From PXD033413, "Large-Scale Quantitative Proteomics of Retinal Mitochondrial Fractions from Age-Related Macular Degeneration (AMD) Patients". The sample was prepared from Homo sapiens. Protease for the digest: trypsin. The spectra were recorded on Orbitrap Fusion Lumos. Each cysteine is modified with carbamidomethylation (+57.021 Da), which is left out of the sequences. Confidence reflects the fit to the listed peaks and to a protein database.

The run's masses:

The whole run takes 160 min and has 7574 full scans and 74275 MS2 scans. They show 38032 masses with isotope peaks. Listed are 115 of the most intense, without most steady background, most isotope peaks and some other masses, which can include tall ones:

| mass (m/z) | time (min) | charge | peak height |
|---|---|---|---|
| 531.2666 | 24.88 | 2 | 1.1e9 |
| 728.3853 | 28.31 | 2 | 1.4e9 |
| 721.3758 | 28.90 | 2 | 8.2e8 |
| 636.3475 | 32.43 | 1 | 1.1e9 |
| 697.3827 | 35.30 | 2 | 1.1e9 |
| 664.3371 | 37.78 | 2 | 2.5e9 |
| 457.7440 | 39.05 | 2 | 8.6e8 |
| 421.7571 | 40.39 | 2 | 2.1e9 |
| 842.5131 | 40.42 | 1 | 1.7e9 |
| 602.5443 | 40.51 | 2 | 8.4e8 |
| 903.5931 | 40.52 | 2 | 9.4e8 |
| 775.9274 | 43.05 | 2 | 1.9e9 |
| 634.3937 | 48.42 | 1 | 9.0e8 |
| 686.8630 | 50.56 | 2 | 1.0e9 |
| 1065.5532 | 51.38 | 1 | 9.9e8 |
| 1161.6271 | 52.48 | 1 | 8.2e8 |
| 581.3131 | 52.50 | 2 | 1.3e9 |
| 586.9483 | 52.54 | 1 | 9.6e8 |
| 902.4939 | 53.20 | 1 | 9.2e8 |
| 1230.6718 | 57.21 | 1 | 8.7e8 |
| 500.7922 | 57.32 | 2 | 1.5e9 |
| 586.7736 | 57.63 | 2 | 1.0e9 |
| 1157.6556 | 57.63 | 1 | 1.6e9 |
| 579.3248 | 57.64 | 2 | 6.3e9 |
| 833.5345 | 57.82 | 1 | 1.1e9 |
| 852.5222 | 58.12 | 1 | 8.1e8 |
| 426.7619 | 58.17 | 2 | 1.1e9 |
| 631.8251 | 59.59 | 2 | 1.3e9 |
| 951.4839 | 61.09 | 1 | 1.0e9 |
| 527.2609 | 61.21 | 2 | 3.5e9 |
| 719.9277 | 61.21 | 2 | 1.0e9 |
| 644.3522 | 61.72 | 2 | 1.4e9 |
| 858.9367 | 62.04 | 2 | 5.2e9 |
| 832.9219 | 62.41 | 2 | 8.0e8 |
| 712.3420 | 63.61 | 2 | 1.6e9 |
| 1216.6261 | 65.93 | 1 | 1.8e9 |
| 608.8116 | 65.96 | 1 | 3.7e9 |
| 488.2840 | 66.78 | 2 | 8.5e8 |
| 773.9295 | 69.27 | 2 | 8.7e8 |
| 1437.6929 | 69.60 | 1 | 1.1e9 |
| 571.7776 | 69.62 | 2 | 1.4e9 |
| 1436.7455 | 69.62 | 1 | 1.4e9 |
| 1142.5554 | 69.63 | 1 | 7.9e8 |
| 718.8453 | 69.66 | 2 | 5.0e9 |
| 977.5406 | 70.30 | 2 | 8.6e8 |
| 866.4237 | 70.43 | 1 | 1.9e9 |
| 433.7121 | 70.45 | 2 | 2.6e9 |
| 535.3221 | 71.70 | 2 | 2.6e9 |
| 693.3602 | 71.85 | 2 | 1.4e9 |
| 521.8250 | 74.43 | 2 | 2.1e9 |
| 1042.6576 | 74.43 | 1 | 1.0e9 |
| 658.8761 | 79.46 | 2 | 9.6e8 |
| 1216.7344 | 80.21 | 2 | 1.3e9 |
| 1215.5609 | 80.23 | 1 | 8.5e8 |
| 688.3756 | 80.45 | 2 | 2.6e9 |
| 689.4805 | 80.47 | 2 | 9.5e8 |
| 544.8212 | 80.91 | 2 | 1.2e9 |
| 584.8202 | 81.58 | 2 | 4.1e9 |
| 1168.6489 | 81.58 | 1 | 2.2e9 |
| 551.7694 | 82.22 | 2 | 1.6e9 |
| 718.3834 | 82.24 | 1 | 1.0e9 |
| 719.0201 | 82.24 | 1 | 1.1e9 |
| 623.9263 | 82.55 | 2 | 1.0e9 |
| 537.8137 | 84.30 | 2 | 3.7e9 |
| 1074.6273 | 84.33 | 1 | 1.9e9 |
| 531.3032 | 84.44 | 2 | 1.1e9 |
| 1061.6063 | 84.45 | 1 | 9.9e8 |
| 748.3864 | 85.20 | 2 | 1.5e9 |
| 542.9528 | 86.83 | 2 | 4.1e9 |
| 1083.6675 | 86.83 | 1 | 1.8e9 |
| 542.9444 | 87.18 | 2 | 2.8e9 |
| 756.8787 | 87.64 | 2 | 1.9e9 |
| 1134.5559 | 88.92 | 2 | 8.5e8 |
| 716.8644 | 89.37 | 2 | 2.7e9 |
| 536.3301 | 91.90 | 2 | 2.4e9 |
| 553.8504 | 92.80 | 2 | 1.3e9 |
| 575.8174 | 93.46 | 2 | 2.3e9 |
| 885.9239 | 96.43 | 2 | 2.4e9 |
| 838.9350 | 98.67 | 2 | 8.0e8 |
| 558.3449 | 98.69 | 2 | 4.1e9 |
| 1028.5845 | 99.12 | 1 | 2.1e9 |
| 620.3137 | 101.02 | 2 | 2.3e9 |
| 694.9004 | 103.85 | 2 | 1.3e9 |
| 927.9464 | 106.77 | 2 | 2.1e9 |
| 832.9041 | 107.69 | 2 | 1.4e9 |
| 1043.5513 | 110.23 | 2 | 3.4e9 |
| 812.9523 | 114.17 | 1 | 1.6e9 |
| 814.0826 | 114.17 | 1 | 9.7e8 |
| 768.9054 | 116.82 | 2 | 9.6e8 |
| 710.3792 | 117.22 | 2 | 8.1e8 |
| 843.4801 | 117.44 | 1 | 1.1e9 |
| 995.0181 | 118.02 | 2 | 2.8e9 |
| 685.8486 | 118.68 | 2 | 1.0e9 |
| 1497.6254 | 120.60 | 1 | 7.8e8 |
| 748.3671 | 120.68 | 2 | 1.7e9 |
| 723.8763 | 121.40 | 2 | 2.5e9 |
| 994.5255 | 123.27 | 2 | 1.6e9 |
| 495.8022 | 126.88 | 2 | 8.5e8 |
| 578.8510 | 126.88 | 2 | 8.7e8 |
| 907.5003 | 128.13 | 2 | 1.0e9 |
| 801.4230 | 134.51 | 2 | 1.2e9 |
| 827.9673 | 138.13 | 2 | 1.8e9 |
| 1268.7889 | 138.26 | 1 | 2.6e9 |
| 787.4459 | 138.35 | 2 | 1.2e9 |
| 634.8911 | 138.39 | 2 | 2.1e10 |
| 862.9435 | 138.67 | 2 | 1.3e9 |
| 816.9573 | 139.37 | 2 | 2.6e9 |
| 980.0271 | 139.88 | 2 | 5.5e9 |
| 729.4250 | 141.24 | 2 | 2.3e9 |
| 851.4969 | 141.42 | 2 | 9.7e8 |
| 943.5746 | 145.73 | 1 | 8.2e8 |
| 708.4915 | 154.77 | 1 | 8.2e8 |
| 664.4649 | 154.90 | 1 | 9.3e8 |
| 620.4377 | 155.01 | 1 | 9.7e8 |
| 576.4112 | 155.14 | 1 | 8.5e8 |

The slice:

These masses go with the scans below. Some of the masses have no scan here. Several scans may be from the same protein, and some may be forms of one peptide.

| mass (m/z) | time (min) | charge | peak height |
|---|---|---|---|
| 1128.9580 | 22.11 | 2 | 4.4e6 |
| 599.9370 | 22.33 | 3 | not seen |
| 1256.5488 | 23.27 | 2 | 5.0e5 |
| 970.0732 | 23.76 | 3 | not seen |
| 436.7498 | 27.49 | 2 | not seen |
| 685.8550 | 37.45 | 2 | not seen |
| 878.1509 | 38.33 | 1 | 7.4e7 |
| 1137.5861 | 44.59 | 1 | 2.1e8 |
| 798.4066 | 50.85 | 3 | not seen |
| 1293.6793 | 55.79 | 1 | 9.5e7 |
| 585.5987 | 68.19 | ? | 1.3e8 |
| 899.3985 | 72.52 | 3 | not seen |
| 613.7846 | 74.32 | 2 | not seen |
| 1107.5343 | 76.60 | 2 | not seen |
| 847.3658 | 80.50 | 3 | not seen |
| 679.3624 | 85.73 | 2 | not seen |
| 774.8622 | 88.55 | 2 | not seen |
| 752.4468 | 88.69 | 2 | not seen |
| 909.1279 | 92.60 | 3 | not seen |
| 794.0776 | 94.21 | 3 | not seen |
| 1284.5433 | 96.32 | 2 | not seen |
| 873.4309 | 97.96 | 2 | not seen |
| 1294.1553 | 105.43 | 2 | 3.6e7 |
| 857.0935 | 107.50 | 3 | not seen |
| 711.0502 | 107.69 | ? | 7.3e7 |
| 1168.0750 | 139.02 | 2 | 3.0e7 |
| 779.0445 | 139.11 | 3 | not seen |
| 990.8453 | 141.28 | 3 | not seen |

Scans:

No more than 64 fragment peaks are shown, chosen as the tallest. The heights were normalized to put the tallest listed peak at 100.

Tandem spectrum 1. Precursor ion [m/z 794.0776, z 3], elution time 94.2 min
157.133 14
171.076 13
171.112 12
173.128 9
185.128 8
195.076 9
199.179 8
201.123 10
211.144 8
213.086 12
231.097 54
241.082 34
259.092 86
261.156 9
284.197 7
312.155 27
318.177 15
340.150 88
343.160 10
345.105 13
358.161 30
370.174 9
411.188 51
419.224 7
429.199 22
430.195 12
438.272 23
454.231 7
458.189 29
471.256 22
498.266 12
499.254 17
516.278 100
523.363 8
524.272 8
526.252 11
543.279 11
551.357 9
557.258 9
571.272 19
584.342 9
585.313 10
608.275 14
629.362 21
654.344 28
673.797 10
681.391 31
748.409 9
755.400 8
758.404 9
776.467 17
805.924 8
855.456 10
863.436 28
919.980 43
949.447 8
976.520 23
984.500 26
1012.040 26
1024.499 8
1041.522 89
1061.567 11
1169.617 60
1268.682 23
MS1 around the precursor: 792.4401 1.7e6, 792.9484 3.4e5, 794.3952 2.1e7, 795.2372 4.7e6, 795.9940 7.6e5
Ion assignments: 261.156 [y2], 318.177 [y3], 419.224 [y4], 516.278 [y5], 629.362 [y6], 758.404 [y7], 984.500 [y9], 1041.522 [y10], 1169.617 [y11], 585.313 [y11++], 1268.682 [y12], 748.409 [y14++], 805.924 [y15++], 863.436 [y16++], 919.980 [y17++], 976.520 [y18++], 1012.040 [y19++], 1061.567 [y20++], 259.092 [b2], 358.161 [b3], 429.199 [b4], 498.266 [y5-H2O], 499.254 [y5-NH3], 1024.499 [y10-NH3], 241.082 [b2-H2O], 340.150 [b3-H2O], 411.188 [b4-H2O], 524.272 [b5-H2O], 231.097 [a2], 157.133 [int(AI-CO)], 171.112 [int(VA)], 185.128 [int(AI)], 211.144 [int(LP)], 284.197 [int(VAI)], 343.160 [int(DNL)], 345.105 [int(DDN)], 370.174 [int(PTGN)], 458.189 [int(LDDN)]
Proposed sequence: EEVAILDDNLVKGPEELPTGNK 0.99

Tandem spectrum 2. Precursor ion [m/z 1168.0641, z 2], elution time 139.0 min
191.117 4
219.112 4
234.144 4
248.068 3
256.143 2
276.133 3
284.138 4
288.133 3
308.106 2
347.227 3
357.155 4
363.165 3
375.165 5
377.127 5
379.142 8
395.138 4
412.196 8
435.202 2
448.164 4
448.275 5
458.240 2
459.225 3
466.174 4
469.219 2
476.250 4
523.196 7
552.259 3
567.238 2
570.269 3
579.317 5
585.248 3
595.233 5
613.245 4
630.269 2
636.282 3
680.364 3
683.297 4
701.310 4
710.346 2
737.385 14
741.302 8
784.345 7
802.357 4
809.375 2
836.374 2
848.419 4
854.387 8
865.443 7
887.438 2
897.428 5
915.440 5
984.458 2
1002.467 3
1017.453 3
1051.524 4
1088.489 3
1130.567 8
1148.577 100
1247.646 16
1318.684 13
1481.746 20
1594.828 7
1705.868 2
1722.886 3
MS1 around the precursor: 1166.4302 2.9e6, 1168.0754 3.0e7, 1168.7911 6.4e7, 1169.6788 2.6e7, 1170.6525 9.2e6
Ion assignments: 234.144 [y2], 347.227 [y3], 448.275 [y4], 579.317 [y5], 680.364 [y6], 737.385 [y7], 865.443 [y8], 1051.524 [y9], 1148.577 [y10], 1247.646 [y11], 1318.684 [y12], 1481.746 [y13], 1594.828 [y14], 1722.886 [y15], 219.112 [b2], 379.142 [b3], 466.174 [b4], 613.245 [b5], 741.302 [b6], 854.387 [b7], 1017.453 [b8], 1088.489 [b9], 848.419 [y8-NH3], 1130.567 [y10-H2O], 1705.868 [y15-NH3], 448.164 [b4-H2O], 595.233 [b5-H2O], 836.374 [b7-H2O], 191.117 [a2], 585.248 [a5], 248.068 [int(CS)], 256.143 [int(PW-CO)], 276.133 [int(FQ)], 284.138 [int(PW)], 308.106 [int(FC)], 363.165 [int(SFQ)], 377.127 [int(FCS-H2O)], 395.138 [int(FCS)], 412.196 [int(PWQ)], 469.219 [int(PWQG)], 476.250 [int(SFQI)], 523.196 [int(CSFQ)], 570.269 [int(PWQGT)], 701.310 [int(PWQGTM)]
Proposed sequence: AFCSFQIYAVPWQGTMTLSK 0.99

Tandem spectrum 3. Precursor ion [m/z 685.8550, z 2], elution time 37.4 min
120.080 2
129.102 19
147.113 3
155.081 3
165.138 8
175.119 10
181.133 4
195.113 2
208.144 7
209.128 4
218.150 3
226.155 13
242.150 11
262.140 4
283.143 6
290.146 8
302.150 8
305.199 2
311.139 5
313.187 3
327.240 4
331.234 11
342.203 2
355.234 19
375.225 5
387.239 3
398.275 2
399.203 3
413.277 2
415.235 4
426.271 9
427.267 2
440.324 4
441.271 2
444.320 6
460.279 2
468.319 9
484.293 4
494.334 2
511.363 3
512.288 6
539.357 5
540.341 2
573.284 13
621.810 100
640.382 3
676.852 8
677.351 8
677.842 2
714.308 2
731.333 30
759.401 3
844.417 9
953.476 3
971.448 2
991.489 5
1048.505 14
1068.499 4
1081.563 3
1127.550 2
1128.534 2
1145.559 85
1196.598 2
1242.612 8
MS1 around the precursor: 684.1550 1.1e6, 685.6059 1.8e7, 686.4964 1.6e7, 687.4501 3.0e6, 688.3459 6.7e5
Ion assignments: 175.119 [y1], 290.146 [y2], 731.333 [y6], 844.417 [y7], 991.489 [y8], 1048.505 [y9], 1145.559 [y10], 573.284 [y10++], 1242.612 [y11], 621.810 [y11++], 226.155 [b2], 640.382 [b6], 1081.563 [b10], 1196.598 [b11], 714.308 [y6-NH3], 1127.550 [y10-H2O], 1128.534 [y10-NH3], 208.144 [b2-H2O], 209.128 [b2-NH3], 305.199 [b3-H2O], 676.852 [precursor-H2O++], 155.081 [int(PG)], 195.113 [int(PP)], 302.150 [int(PGF)], 399.203 [int(PPGF)], 415.235 [int(PGFL)], 512.288 [int(PPGFL)], 120.080 [immonium F], 677.351 [precursor-H2O++ isotope]
Proposed sequence: KPPGFLPTNEDR 0.99

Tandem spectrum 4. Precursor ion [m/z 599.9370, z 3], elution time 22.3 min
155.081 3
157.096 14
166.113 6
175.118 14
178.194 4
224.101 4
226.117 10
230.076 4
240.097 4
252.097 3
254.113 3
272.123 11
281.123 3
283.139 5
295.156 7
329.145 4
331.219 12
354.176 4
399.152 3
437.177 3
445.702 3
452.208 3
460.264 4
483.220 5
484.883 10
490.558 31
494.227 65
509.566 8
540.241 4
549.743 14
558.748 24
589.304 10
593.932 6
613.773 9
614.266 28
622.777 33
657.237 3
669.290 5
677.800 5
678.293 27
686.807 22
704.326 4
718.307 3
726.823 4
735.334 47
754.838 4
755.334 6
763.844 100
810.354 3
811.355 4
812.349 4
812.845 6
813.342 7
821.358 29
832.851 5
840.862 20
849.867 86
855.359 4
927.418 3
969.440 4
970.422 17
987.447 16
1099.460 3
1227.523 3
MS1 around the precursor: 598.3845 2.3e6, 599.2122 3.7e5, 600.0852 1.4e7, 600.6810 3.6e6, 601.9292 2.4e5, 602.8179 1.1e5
Ion assignments: 175.118 [y1], 331.219 [y2], 166.113 [y2++], 460.264 [y3], 589.304 [y4], 295.156 [y4++], 704.326 [y5], 445.702 [y7++], 987.447 [y8], 494.227 [y8++], 558.748 [y9++], 622.777 [y10++], 686.807 [y11++], 735.334 [y12++], 763.844 [y13++], 509.566 [y13+++], 821.358 [y14++], 849.867 [y15++], 157.096 [b2], 272.123 [b3], 329.145 [b4], 811.355 [b8], 812.349 [b15++], 969.440 [y8-H2O], 970.422 [y8-NH3], 1099.460 [y9-NH3], 549.743 [y9-H2O++], 1227.523 [y10-NH3], 613.773 [y10-H2O++], 614.266 [y10-NH3++], 677.800 [y11-H2O++], 678.293 [y11-NH3++], 726.823 [y12-NH3++], 754.838 [y13-H2O++], 755.334 [y13-NH3++], 812.845 [y14-NH3++], 840.862 [y15-H2O++], 254.113 [b3-H2O], 593.932 [precursor-H2O+++], 155.081 [int(GP)], 226.117 [int(PQ)], 230.076 [int(GDG)], 283.139 [int(GPQ)], 354.176 [int(PQQ)], 399.152 [int(PGED)], 483.220 [int(PQQE)], 657.237 [int(PGEDEE)], 813.342 [y14-NH3++ isotope]
Proposed sequence: VGDGPQQEPGEDEERR 0.99

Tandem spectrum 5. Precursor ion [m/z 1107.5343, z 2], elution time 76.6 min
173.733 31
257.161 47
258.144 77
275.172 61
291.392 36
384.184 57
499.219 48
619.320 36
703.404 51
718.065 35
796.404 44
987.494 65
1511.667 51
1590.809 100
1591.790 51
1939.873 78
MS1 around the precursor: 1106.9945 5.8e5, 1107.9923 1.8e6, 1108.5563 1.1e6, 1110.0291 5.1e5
Ion assignments: 275.172 [y2], 703.404 [y6], 1590.809 [y13], 987.494 [y17++], 1511.667 [b13], 1939.873 [b17], 257.161 [y2-H2O], 258.144 [y2-NH3], 384.184 [int(PGTQ)]
Proposed sequence: (-17.03)-QEPGTQPYNIREDSILDQK 0.60

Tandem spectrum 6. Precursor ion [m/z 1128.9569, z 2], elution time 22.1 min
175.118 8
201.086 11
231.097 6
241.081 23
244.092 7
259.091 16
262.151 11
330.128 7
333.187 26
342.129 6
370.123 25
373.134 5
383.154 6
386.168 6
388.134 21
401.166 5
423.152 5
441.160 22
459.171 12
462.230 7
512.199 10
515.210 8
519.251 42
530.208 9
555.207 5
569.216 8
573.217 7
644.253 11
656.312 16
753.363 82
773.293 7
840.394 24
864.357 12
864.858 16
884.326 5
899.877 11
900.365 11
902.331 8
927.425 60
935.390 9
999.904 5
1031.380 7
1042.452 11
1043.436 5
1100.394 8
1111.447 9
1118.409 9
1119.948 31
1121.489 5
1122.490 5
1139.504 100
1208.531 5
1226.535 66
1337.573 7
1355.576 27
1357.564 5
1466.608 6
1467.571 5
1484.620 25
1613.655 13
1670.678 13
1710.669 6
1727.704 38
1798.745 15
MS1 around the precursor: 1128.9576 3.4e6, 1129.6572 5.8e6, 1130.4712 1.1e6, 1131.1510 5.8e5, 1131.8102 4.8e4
Ion assignments: 175.118 [y1], 262.151 [y2], 333.187 [y3], 462.230 [y4], 519.251 [y5], 656.312 [y6], 753.363 [y7], 840.394 [y8], 927.425 [y9], 1042.452 [y10], 1139.504 [y11], 1226.535 [y12], 1355.576 [y13], 1484.620 [y14], 1613.655 [y15], 1670.678 [y16], 1727.704 [y17], 864.357 [y17++], 1798.745 [y18], 899.877 [y18++], 935.390 [y19++], 259.091 [b2], 388.134 [b3], 459.171 [b4], 530.208 [b5], 644.253 [b7], 773.293 [b8], 902.331 [b9], 1031.380 [b10], 1118.409 [b11], 1121.489 [y11-H2O], 1208.531 [y12-H2O], 1337.573 [y13-H2O], 1466.608 [y14-H2O], 1710.669 [y17-NH3], 241.081 [b2-H2O], 370.123 [b3-H2O], 441.160 [b4-H2O], 512.199 [b5-H2O], 569.216 [b6-H2O], 884.326 [b9-H2O], 1100.394 [b11-H2O], 231.097 [a2], 1119.948 [precursor-H2O++], 201.086 [int(EA)], 244.092 [int(GGE)], 330.128 [int(EEA)], 373.134 [int(GGEE)], 401.166 [int(EEAA)], 864.858 [y17++ isotope], 1122.490 [y11-H2O isotope]
Proposed sequence: EEEAAGGEEESPDSSPHGEASR 0.99

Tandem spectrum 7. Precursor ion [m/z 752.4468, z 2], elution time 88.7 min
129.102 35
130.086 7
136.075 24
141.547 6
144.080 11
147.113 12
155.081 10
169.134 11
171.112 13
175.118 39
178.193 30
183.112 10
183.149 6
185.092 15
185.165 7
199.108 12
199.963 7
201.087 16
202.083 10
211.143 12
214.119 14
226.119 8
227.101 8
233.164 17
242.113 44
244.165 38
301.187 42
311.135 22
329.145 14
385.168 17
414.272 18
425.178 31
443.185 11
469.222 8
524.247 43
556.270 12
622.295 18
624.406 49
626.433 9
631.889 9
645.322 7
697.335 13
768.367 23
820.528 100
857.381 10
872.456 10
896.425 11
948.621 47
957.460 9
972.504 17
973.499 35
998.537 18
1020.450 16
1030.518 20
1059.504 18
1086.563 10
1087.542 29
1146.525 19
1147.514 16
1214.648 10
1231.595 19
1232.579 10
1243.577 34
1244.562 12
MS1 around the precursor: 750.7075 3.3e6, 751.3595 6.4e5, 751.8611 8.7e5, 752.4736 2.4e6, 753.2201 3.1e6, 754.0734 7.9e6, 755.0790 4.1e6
Ion assignments: 147.113 [y1], 244.165 [y2], 301.187 [y3], 414.272 [y4], 624.406 [y6], 820.528 [y8], 948.621 [y9], 631.889 [y12++], 242.113 [b2], 329.145 [b3], 443.185 [b4], 556.270 [b5], 129.102 [y1-H2O], 130.086 [y1-NH3], 311.135 [b3-H2O], 425.178 [b4-H2O], 214.119 [a2]
Proposed sequence: (+27.99)-NVSNLKPVPLIGPK 0.90

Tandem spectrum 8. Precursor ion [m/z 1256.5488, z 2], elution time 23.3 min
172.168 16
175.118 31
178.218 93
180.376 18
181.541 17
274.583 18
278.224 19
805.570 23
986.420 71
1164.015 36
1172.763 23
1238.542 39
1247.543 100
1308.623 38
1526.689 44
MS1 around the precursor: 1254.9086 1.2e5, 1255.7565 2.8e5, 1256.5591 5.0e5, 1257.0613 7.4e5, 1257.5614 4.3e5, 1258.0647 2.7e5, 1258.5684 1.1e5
Ion assignments: 175.118 [y1], 1526.689 [y13], 986.420 [b10], 1247.543 [precursor-H2O++]
Proposed sequence: ADAGEDRVGDGPQQEPGEDEERR 0.60

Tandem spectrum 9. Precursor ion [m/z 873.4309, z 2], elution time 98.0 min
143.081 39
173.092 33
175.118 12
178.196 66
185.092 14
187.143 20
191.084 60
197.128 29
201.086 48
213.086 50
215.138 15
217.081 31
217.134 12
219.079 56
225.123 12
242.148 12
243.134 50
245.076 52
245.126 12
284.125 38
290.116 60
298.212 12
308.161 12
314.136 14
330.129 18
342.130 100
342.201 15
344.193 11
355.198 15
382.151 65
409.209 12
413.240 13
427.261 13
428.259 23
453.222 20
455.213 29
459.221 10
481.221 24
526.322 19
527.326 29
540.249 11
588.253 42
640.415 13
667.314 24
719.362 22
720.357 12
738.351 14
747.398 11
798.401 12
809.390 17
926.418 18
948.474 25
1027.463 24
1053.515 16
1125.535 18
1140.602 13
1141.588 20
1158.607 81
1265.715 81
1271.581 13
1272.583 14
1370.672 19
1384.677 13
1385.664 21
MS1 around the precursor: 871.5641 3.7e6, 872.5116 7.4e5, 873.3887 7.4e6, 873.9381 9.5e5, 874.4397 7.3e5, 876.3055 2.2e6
Ion assignments: 588.253 [y5], 798.401 [y7], 747.398 [b6], 948.474 [b8], 1158.607 [b10], 1370.672 [b12], 1140.602 [b10-H2O], 1141.588 [b10-NH3]
Proposed sequence: KLDNYLNSPLPDEID 0.60

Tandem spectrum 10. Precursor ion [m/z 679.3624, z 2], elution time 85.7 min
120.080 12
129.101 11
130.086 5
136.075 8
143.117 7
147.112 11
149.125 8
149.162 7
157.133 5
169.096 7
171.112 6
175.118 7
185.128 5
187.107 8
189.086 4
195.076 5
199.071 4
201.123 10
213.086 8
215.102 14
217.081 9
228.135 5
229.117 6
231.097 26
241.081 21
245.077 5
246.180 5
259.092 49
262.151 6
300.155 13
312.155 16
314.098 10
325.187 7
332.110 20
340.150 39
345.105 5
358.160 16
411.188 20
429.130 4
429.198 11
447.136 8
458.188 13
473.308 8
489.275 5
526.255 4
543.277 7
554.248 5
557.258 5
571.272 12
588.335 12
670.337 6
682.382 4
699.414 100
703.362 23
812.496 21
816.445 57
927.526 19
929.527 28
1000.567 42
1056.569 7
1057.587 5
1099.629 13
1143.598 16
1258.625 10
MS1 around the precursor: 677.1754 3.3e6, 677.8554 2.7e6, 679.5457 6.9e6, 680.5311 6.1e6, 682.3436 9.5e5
Against scan 1, the neutral mass is about 1022.50 Da lighter. Recurring here: scan 1's b2, b3 and b4. Shifted by that mass: that scan's y11 to 147.112 (y1 here), y12 to 246.180 (y2 here).
Ion assignments: 147.112 [y1], 246.180 [y2], 473.308 [y4], 588.335 [y5], 703.362 [y6], 816.445 [y7], 929.527 [y8], 1000.567 [y9], 1099.629 [y10], 259.092 [b2], 358.160 [b3], 429.198 [b4], 129.101 [y1-H2O], 130.086 [y1-NH3], 241.081 [b2-H2O], 340.150 [b3-H2O], 411.188 [b4-H2O], 231.097 [a2], 143.117 [int(VA-CO)], 157.133 [int(AI-CO)], 171.112 [int(VA)], 185.128 [int(AI)], 201.123 [int(EV-CO)], 228.135 [int(NL)], 229.117 [int(EV)], 300.155 [int(EVA)], 345.105 [int(DDN)], 458.188 [int(LDDN)]
Proposed sequence: EEVAILDDNLVK 0.99

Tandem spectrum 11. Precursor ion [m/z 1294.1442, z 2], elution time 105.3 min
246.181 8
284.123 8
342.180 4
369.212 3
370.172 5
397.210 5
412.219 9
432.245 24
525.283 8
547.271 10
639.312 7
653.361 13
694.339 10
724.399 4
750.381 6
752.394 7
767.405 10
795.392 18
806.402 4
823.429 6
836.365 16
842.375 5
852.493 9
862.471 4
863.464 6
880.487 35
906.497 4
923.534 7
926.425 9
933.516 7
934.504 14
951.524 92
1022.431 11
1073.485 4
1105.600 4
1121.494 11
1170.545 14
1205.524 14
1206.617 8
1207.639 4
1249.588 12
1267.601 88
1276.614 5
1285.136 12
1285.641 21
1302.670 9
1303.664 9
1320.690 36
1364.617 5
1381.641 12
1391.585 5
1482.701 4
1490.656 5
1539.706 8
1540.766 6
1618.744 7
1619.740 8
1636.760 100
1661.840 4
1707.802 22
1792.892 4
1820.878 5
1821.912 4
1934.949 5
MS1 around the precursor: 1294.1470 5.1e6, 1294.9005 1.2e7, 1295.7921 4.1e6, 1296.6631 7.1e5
Ion assignments: 246.181 [y2], 432.245 [y4], 547.271 [y5], 694.339 [y6], 795.392 [y7], 926.425 [y8], 1073.485 [y9], 1170.545 [y10], 1267.601 [y11], 1381.641 [y12], 1482.701 [y13], 1539.706 [y14], 1636.760 [y15], 1707.802 [y16], 1820.878 [y17], 1934.949 [y18], 412.219 [b4], 653.361 [b6], 767.405 [b7], 880.487 [b8], 951.524 [b9], 1105.600 [b11], 1320.690 [b13], 1792.892 [b17], 1249.588 [y11-H2O], 1364.617 [y12-NH3], 1618.744 [y15-H2O], 1619.740 [y15-NH3], 750.381 [b7-NH3], 862.471 [b8-H2O], 863.464 [b8-NH3], 933.516 [b9-H2O], 934.504 [b9-NH3], 1302.670 [b13-H2O], 1303.664 [b13-NH3], 852.493 [a8], 923.534 [a9], 1285.136 [precursor-H2O++], 1285.641 [precursor-NH3++], 284.123 [int(PAD)], 342.180 [int(PPF)], 370.172 [int(PGTN)], 397.210 [int(PADL)], 639.312 [int(PADLQN)]
Proposed sequence: KPADLQNLAPGTNPPFMTFDGEVK 0.99

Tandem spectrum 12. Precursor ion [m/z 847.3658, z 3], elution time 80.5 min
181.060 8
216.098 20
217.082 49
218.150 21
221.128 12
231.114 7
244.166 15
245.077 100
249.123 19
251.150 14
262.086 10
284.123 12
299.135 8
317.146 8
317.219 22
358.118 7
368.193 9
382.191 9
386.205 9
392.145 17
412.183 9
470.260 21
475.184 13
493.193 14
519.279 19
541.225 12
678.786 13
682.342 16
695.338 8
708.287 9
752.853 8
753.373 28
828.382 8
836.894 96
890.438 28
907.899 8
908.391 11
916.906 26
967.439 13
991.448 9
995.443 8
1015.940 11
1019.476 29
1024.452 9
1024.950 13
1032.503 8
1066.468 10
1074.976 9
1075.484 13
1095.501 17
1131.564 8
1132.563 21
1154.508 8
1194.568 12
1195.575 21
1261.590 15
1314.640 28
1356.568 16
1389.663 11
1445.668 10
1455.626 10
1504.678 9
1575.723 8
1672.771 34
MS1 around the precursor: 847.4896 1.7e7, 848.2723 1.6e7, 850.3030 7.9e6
Ion assignments: 218.150 [y2], 317.219 [y3], 519.279 [y5], 682.342 [y6], 753.373 [y7], 890.438 [y8], 1019.476 [y9], 1132.563 [y10], 1261.590 [y11], 1389.663 [y12], 695.338 [y12++], 1504.678 [y13], 752.853 [y13++], 1575.723 [y14], 1672.771 [y15], 836.894 [y15++], 916.906 [y16++], 967.439 [y17++], 1024.452 [y18++], 1074.976 [y19++], 245.077 [b2], 392.145 [b3], 493.193 [b4], 708.287 [b6], 368.193 [y7-H2O++], 828.382 [y15-NH3++], 907.899 [y16-H2O++], 908.391 [y16-NH3++], 1015.940 [y18-NH3++], 1066.468 [y19-NH3++], 475.184 [b4-H2O], 217.082 [a2], 216.098 [int(TN)], 221.128 [int(FT-CO)], 231.114 [int(FT-H2O)], 249.123 [int(FT)], 262.086 [int(TC)], 284.123 [int(PAD)], 299.135 [int(TNT-H2O)], 317.146 [int(TNT)], 412.183 [int(PADQ)], 541.225 [int(PADQE)], 1024.950 [y18++ isotope], 1075.484 [y19++ isotope]
Proposed sequence: DEFTNTCPADQEIEHAYSDVAK 0.99

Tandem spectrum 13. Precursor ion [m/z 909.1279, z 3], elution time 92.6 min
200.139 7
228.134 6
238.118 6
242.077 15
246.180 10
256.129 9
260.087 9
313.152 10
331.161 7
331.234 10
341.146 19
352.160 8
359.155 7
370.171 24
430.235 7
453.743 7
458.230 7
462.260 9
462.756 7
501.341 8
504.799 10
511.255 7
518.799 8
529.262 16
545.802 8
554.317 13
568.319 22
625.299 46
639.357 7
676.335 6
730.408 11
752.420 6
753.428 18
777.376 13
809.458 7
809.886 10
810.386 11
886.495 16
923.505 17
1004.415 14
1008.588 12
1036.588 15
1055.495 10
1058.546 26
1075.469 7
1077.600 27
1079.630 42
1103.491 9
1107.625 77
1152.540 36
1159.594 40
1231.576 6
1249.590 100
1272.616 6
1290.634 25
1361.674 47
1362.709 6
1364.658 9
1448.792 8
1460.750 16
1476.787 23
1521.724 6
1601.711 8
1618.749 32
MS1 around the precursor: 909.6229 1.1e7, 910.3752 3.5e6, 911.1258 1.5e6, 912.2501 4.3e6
Ion assignments: 246.180 [y2], 529.262 [y5], 676.335 [y6], 777.376 [y7], 1055.495 [y9], 1152.540 [y10], 1249.590 [y11], 625.299 [y11++], 1618.749 [y15], 809.886 [y15++], 568.319 [b5], 809.458 [b7], 923.505 [b8], 462.260 [b8++], 1036.588 [b9], 518.799 [b9++], 1107.625 [b10], 554.317 [b10++], 1476.787 [b14], 511.255 [y5-H2O], 256.129 [y5-H2O++], 1231.576 [y11-H2O], 1601.711 [y15-NH3], 453.743 [b8-NH3++], 545.802 [b10-NH3++], 1008.588 [a9], 1079.630 [a10], 1448.792 [a14], 200.139 [int(NL-CO)], 228.134 [int(NL)], 313.152 [int(TNP)], 370.171 [int(PGTN)], 810.386 [y15++ isotope]
Proposed sequence: RKPADLQNLAPGTNPPFMTFD(-18.01)GEVK 0.75; alternatively RKPADLQNLAPGTNPPFMTFDGE(-18.01)VK 0.10

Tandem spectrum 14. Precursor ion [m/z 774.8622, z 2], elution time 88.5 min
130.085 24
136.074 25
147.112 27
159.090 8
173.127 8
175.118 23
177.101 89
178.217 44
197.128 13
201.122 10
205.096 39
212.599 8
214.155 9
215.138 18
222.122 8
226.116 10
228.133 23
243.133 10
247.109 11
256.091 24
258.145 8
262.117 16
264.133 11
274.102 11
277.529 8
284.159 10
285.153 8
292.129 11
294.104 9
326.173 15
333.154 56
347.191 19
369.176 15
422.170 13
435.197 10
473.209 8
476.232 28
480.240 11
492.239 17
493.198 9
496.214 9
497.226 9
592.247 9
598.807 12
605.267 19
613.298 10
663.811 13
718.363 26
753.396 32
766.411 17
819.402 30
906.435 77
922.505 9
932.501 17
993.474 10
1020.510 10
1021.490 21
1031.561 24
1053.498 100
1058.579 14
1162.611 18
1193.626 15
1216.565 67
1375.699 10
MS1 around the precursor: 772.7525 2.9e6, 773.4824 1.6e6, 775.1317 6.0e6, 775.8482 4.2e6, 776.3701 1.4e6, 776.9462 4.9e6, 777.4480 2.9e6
Ion assignments: 147.112 [y1], 347.191 [y3], 476.232 [y4], 605.267 [y5], 718.363 [y6], 819.402 [y7], 906.435 [y8], 1053.498 [y9], 1216.565 [y10], 205.096 [b2], 333.154 [b3], 496.214 [b4], 130.085 [y1-NH3], 258.145 [y2-H2O], 663.811 [y11-H2O++], 177.101 [a2], 197.128 [int(TL-H2O)], 215.138 [int(TL)], 243.133 [int(LE)], 264.133 [int(QY-CO)], 292.129 [int(QY)], 136.074 [immonium Y]
Proposed sequence: GFQYFSTLEEAEK 0.99
Another precursor seems to contribute: DASLMVTNDGATILK [z=2] - 274.102 [b3], 932.501 [y9], 1031.561 [y10], 1162.611 [y11]

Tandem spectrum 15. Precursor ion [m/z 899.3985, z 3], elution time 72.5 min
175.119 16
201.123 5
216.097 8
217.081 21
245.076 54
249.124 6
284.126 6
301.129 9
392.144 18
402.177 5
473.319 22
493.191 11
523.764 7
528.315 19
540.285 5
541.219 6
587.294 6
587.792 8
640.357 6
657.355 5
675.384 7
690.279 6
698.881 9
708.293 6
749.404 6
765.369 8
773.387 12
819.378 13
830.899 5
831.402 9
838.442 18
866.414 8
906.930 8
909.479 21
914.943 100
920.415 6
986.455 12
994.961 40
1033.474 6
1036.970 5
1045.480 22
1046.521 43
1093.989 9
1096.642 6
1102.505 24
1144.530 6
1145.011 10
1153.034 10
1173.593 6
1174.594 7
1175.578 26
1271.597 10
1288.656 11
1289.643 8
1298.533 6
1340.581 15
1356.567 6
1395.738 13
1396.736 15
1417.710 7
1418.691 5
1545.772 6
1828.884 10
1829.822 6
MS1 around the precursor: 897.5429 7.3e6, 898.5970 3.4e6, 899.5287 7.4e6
Compared with scan 12, this peptide measures about 156.10 Da heavier. The peaks in common include scan 12's b2, b3 and b4. Moved by the same mass: that scan's y3 to 473.319 (y4 here), y5 to 675.384 (y6 here), y6 to 838.442 (y7 here), y7 to 909.479 (y8 here), y9 to 1175.578 (y10 here).
Ion assignments: 175.119 [y1], 473.319 [y4], 675.384 [y6], 838.442 [y7], 909.479 [y8], 1175.578 [y10], 1288.656 [y11], 1417.710 [y12], 1545.772 [y13], 773.387 [y13++], 830.899 [y14++], 866.414 [y15++], 1828.884 [y16], 914.943 [y16++], 994.961 [y17++], 1045.480 [y18++], 1102.505 [y19++], 1153.034 [y20++], 245.076 [b2], 392.144 [b3], 493.191 [b4], 986.455 [y17-NH3++], 1036.970 [y18-NH3++], 1093.989 [y19-NH3++], 690.279 [b6-H2O], 217.081 [a2], 216.097 [int(TN)], 249.124 [int(FT)], 284.126 [int(PAD)], 831.402 [y14++ isotope]
Proposed sequence: DEFTNTCPADQEIEHAYSDVAKR 0.99

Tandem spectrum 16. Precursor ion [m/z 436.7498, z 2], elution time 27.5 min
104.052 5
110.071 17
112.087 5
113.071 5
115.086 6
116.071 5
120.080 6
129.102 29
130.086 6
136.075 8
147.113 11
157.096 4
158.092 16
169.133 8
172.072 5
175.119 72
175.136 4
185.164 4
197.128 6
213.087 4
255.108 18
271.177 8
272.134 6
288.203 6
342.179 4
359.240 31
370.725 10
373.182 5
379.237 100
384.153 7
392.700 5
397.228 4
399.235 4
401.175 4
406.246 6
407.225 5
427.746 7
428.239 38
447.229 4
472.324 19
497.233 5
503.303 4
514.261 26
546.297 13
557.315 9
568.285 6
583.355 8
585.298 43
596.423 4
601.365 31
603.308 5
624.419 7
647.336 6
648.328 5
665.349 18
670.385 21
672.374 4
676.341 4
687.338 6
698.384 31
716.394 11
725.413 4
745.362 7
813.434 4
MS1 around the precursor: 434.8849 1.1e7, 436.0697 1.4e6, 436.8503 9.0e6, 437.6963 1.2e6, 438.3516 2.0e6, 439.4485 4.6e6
Ion assignments: 175.119 [y1], 288.203 [y2], 359.240 [y3], 472.324 [y4], 601.365 [y5], 379.237 [y6++], 272.134 [b2], 401.175 [b3], 514.261 [b4], 585.298 [b5], 698.384 [b6], 158.092 [y1-NH3], 271.177 [y2-NH3], 583.355 [y5-H2O], 370.725 [y6-NH3++], 255.108 [b2-NH3], 384.153 [b3-NH3], 497.233 [b4-NH3], 373.182 [a3], 670.385 [a6], 427.746 [precursor-H2O++], 428.239 [precursor-NH3++], 399.235 [int(REL)], 112.087 [immonium R-NH3]
Proposed sequence: DRELALR 0.90

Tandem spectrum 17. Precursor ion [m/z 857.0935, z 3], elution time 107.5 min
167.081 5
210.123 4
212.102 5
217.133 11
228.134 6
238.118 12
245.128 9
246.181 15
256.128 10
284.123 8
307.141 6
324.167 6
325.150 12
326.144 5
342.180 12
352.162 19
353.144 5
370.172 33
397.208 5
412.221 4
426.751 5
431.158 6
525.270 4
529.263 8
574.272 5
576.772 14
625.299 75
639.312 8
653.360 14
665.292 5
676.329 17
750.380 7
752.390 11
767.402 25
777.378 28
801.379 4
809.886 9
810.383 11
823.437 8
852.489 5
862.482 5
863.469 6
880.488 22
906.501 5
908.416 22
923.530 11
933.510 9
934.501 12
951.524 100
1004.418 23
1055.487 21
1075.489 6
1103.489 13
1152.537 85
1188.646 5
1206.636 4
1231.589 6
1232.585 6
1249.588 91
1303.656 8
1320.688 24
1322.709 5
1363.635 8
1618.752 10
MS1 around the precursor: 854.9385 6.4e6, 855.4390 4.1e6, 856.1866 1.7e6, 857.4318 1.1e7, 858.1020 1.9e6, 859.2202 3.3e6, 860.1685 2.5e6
Compared with scan 11, this peptide measures about 18.02 Da lighter. Recurring here: scan 11's b4, b6, b7, b8, b9, b13 and y2. Moved by the same mass: scan 11's y5 to 529.263, y6 to 676.329, y7 to 777.378, y8 to 908.416, y9 to 1055.487.
Ion assignments: 246.181 [y2], 529.263 [y5], 676.329 [y6], 777.378 [y7], 908.416 [y8], 1055.487 [y9], 1152.537 [y10], 576.772 [y10++], 1249.588 [y11], 625.299 [y11++], 1363.635 [y12], 1618.752 [y15], 809.886 [y15++], 412.221 [b4], 653.360 [b6], 767.402 [b7], 880.488 [b8], 951.524 [b9], 1206.636 [b12], 1320.688 [b13], 256.128 [y5-H2O++], 1231.589 [y11-H2O], 750.380 [b7-NH3], 862.482 [b8-H2O], 933.510 [b9-H2O], 934.501 [b9-NH3], 1188.646 [b12-H2O], 1303.656 [b13-NH3], 852.489 [a8], 923.530 [a9], 212.102 [int(NP)], 217.133 [int(PF-CO)], 228.134 [int(NL)], 245.128 [int(PF)], 284.123 [int(PAD)], 342.180 [int(PPF)], 370.172 [int(PGTN)], 397.208 [int(PADL)], 431.158 [int(FD(-18.01)GE)], 574.272 [int(PPFMT)], 639.312 [int(PADLQN)], 810.383 [y15++ isotope], 1232.585 [y11-H2O isotope]
Proposed sequence: KPADLQNLAPGTNPPFMTFD(-18.01)GEVK 0.65; alternatively KPADLQNLAPGTNPPFMTFDGE(-18.01)VK 0.25

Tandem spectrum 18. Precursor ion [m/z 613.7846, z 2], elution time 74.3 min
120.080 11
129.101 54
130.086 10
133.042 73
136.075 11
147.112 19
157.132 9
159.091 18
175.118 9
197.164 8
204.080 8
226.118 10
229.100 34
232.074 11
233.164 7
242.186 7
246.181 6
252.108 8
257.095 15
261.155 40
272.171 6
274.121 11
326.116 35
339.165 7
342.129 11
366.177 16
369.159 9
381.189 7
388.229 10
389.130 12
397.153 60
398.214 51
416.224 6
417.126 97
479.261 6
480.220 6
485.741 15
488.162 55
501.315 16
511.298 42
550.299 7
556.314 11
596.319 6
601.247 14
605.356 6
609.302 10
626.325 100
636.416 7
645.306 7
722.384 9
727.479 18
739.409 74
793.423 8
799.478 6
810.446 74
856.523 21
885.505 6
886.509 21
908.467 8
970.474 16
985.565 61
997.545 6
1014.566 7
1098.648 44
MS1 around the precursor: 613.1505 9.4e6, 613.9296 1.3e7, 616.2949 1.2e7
Ion assignments: none made
Proposed sequence: no confident match

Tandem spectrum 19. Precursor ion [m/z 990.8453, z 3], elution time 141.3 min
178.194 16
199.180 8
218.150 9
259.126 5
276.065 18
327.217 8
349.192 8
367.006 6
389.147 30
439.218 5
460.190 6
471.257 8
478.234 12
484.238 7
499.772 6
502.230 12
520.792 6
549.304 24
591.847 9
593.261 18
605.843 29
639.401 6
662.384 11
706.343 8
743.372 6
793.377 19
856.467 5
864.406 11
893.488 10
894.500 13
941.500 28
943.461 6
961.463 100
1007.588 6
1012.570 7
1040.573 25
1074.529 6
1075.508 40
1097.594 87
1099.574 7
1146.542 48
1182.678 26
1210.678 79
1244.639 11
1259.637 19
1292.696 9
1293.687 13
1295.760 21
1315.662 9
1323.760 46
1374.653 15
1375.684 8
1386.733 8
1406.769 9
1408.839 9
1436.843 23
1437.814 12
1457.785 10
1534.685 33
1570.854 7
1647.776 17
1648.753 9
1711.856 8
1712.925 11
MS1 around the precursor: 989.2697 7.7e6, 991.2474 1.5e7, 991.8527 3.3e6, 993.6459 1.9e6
Ion assignments: 218.150 [y2], 349.192 [y3], 478.234 [y4], 593.261 [y5], 706.343 [y6], 793.377 [y7], 864.406 [y8], 961.463 [y9], 1075.508 [y10], 1146.542 [y11], 1259.637 [y12], 1374.653 [y13], 1534.685 [y14], 1647.776 [y15], 327.217 [b3], 941.500 [b9], 471.257 [b9++], 1040.573 [b10], 520.792 [b10++], 1097.594 [b11], 549.304 [b11++], 1210.678 [b12], 605.843 [b12++], 1323.760 [b13], 662.384 [b13++], 1436.843 [b14], 943.461 [y9-H2O], 1182.678 [a12], 1295.760 [a13], 276.065 [int(CD)], 389.147 [int(ICD)], 484.238 [int(PASLD)], 502.230 [int(IICD)]
Proposed sequence: LGRPTLSSEVGIIICDIANPASLDEMAK 0.99

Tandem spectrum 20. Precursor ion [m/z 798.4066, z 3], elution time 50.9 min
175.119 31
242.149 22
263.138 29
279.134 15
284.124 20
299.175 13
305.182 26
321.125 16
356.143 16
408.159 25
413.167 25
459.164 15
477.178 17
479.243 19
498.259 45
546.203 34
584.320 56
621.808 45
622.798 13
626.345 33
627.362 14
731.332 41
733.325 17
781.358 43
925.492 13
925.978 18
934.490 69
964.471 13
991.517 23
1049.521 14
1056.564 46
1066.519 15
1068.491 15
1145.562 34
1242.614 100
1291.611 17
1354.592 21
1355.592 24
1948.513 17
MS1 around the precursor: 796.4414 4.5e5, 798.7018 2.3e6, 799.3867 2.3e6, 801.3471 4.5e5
Against scan 3, this peptide measures about 1022.50 Da heavier. Shared peaks include scan 3's y1, y6, y10, y11 and y11++.
Ion assignments: 175.119 [y1], 731.332 [y6], 1145.562 [y10], 1242.614 [y11], 621.808 [y11++], 934.490 [y17++], 284.124 [b3], 413.167 [b4], 925.492 [y17-H2O++], 925.978 [y17-NH3++], 356.143 [int(PEE)]
Proposed sequence: GPEELPTGNKKPPGFLPTNEDR 0.90

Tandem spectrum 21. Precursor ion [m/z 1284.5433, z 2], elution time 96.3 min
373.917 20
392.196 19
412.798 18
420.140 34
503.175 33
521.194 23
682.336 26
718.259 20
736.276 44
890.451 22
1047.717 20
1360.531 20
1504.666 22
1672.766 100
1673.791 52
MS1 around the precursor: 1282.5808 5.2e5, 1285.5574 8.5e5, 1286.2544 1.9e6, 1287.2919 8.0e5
Ion assignments: 682.336 [y6], 890.451 [y8], 1504.666 [y13], 1672.766 [y15], 420.140 [b3], 521.194 [b4], 736.276 [b6], 503.175 [b4-H2O], 718.259 [b6-H2O]
Proposed sequence: (+27.99)-DEFTNTCPADQEIEHAYSDVAK 0.40

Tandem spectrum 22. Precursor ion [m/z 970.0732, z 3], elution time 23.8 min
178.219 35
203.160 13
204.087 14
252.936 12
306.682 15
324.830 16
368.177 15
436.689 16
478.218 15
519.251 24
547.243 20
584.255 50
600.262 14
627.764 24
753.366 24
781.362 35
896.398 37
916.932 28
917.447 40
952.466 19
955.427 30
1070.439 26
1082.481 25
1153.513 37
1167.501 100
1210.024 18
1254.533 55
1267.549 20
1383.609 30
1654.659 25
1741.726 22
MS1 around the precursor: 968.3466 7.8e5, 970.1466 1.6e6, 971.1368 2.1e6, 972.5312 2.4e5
Ion assignments: 519.251 [y5], 955.427 [y9], 478.218 [y9++], 1070.439 [y10], 1167.501 [y11], 584.255 [y11++], 1254.533 [y12], 627.764 [y12++], 753.366 [b7], 1082.481 [b10], 1153.513 [b11], 1267.549 [b13], 1654.659 [b16], 1741.726 [b17], 368.177 [b7-H2O++]
Proposed sequence: SPEGPREEEAAGGEEESPDS(+27.99)SPHGEASR 0.15; alternatively SPEGPREEEAAGGEEESPDSS(+27.99)PHGEASR 0.15; alternatively SPEGPREEEAAGGEEESPDSSPHGEAS(+27.99)R 0.10

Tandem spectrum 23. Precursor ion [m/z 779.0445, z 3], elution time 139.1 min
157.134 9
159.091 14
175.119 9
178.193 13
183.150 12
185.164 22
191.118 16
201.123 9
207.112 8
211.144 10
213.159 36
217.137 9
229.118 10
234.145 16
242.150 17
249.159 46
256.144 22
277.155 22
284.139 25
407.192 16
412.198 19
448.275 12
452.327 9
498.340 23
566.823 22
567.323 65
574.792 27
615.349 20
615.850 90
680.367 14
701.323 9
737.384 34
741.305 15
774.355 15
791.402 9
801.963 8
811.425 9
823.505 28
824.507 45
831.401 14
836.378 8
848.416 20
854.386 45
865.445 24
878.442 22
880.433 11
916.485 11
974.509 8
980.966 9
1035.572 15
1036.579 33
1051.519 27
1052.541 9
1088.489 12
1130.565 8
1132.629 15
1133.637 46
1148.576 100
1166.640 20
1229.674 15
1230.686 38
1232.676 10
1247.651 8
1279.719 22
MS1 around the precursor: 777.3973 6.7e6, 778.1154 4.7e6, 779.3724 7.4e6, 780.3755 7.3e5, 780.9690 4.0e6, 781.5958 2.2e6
Same neutral mass as scan 2, in a different charge state and at about the same time. Recurring here: that scan's y2, y4, y6, y7, y8, y9, y10 and y11.
Ion assignments: 234.145 [y2], 448.275 [y4], 680.367 [y6], 737.384 [y7], 865.445 [y8], 1051.519 [y9], 1148.576 [y10], 574.792 [y10++], 1247.651 [y11], 741.305 [b6], 854.386 [b7], 1088.489 [b9], 848.416 [y8-NH3], 1130.565 [y10-H2O], 836.378 [b7-H2O], 191.118 [a2], 412.198 [int(PWQ)], 159.091 [immonium W]
Proposed sequence: AFCSFQIYAVPWQGTMTLSK 0.99

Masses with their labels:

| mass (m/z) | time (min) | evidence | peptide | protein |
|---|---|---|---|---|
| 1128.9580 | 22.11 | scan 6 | EEEAAGGEEESPDSSPHGEASR | CLIC6 |
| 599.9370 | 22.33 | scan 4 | VGDGPQQEPGEDEERR | CLIC6 |
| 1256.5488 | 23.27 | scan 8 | ADAGEDRVGDGPQQEPGEDEERR (uncertain) | CLIC6, if the peptide is right |
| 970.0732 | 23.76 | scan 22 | SPEGPREEEAAGGEEESPDS(+27.99)SPHGEASR (only a guess) | CLIC6, if the peptide is right |
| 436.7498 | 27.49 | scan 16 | DRELALR | - |
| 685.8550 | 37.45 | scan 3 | KPPGFLPTNEDR | SLC5A5 |
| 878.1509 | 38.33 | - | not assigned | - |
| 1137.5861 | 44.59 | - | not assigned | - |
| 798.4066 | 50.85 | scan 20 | GPEELPTGNKKPPGFLPTNEDR | SLC5A5 |
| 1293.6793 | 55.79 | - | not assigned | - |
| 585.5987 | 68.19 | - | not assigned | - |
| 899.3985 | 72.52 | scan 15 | DEFTNTCPADQEIEHAYSDVAKR | CLIC6 |
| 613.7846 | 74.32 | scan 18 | not assigned | - |
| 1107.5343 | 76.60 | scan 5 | (-17.03)-QEPGTQPYNIREDSILDQK (uncertain) | SLC26A11, if the peptide is right |
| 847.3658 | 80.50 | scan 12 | DEFTNTCPADQEIEHAYSDVAK | CLIC6 |
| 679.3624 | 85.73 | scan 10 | EEVAILDDNLVK | SLC5A5 |
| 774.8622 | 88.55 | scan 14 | GFQYFSTLEEAEK | SLC26A11 |
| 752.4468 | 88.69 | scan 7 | (+27.99)-NVSNLKPVPLIGPK | SCCPDH |
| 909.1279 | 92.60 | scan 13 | RKPADLQNLAPGTNPPFMTFD(-18.01)GEVK (site uncertain) | CLIC6 |
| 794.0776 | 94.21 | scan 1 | EEVAILDDNLVKGPEELPTGNK | SLC5A5 |
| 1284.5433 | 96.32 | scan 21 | (+27.99)-DEFTNTCPADQEIEHAYSDVAK (only a guess) | CLIC6, if the peptide is right |
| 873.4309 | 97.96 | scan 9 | KLDNYLNSPLPDEID (uncertain) | CLIC6, if the peptide is right |
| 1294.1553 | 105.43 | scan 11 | KPADLQNLAPGTNPPFMTFDGEVK | CLIC6 |
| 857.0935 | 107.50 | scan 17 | KPADLQNLAPGTNPPFMTFD(-18.01)GEVK (site uncertain) | CLIC6 |
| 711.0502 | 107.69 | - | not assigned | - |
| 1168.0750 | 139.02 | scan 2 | AFCSFQIYAVPWQGTMTLSK | CST3 |
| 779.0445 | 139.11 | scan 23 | AFCSFQIYAVPWQGTMTLSK | CST3 |
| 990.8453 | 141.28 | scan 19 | LGRPTLSSEVGIIICDIANPASLDEMAK | SCCPDH |

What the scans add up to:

- Scans 1, 3, 10 and 20: 4 peptides of Sodium/iodide cotransporter (SLC5A5, Q92911). These scans cover residues 578-611 of its 643 residues.
- Scans 4, 6, 11, 12, 13, 15 and 17: 6 peptides of Chloride intracellular channel protein 6 (CLIC6, Q96NY7). These scans cover residues 359-374, 383-404, 513-537 and 680-702 of its 704 residues. Scans 8, 9, 21 and 22 may belong here too.
- Scans 7 and 19: 2 peptides of Saccharopine dehydrogenase-like oxidoreductase (SCCPDH, Q8NBX0). These scans cover residues 63-90 and 215-228 of its 429 residues.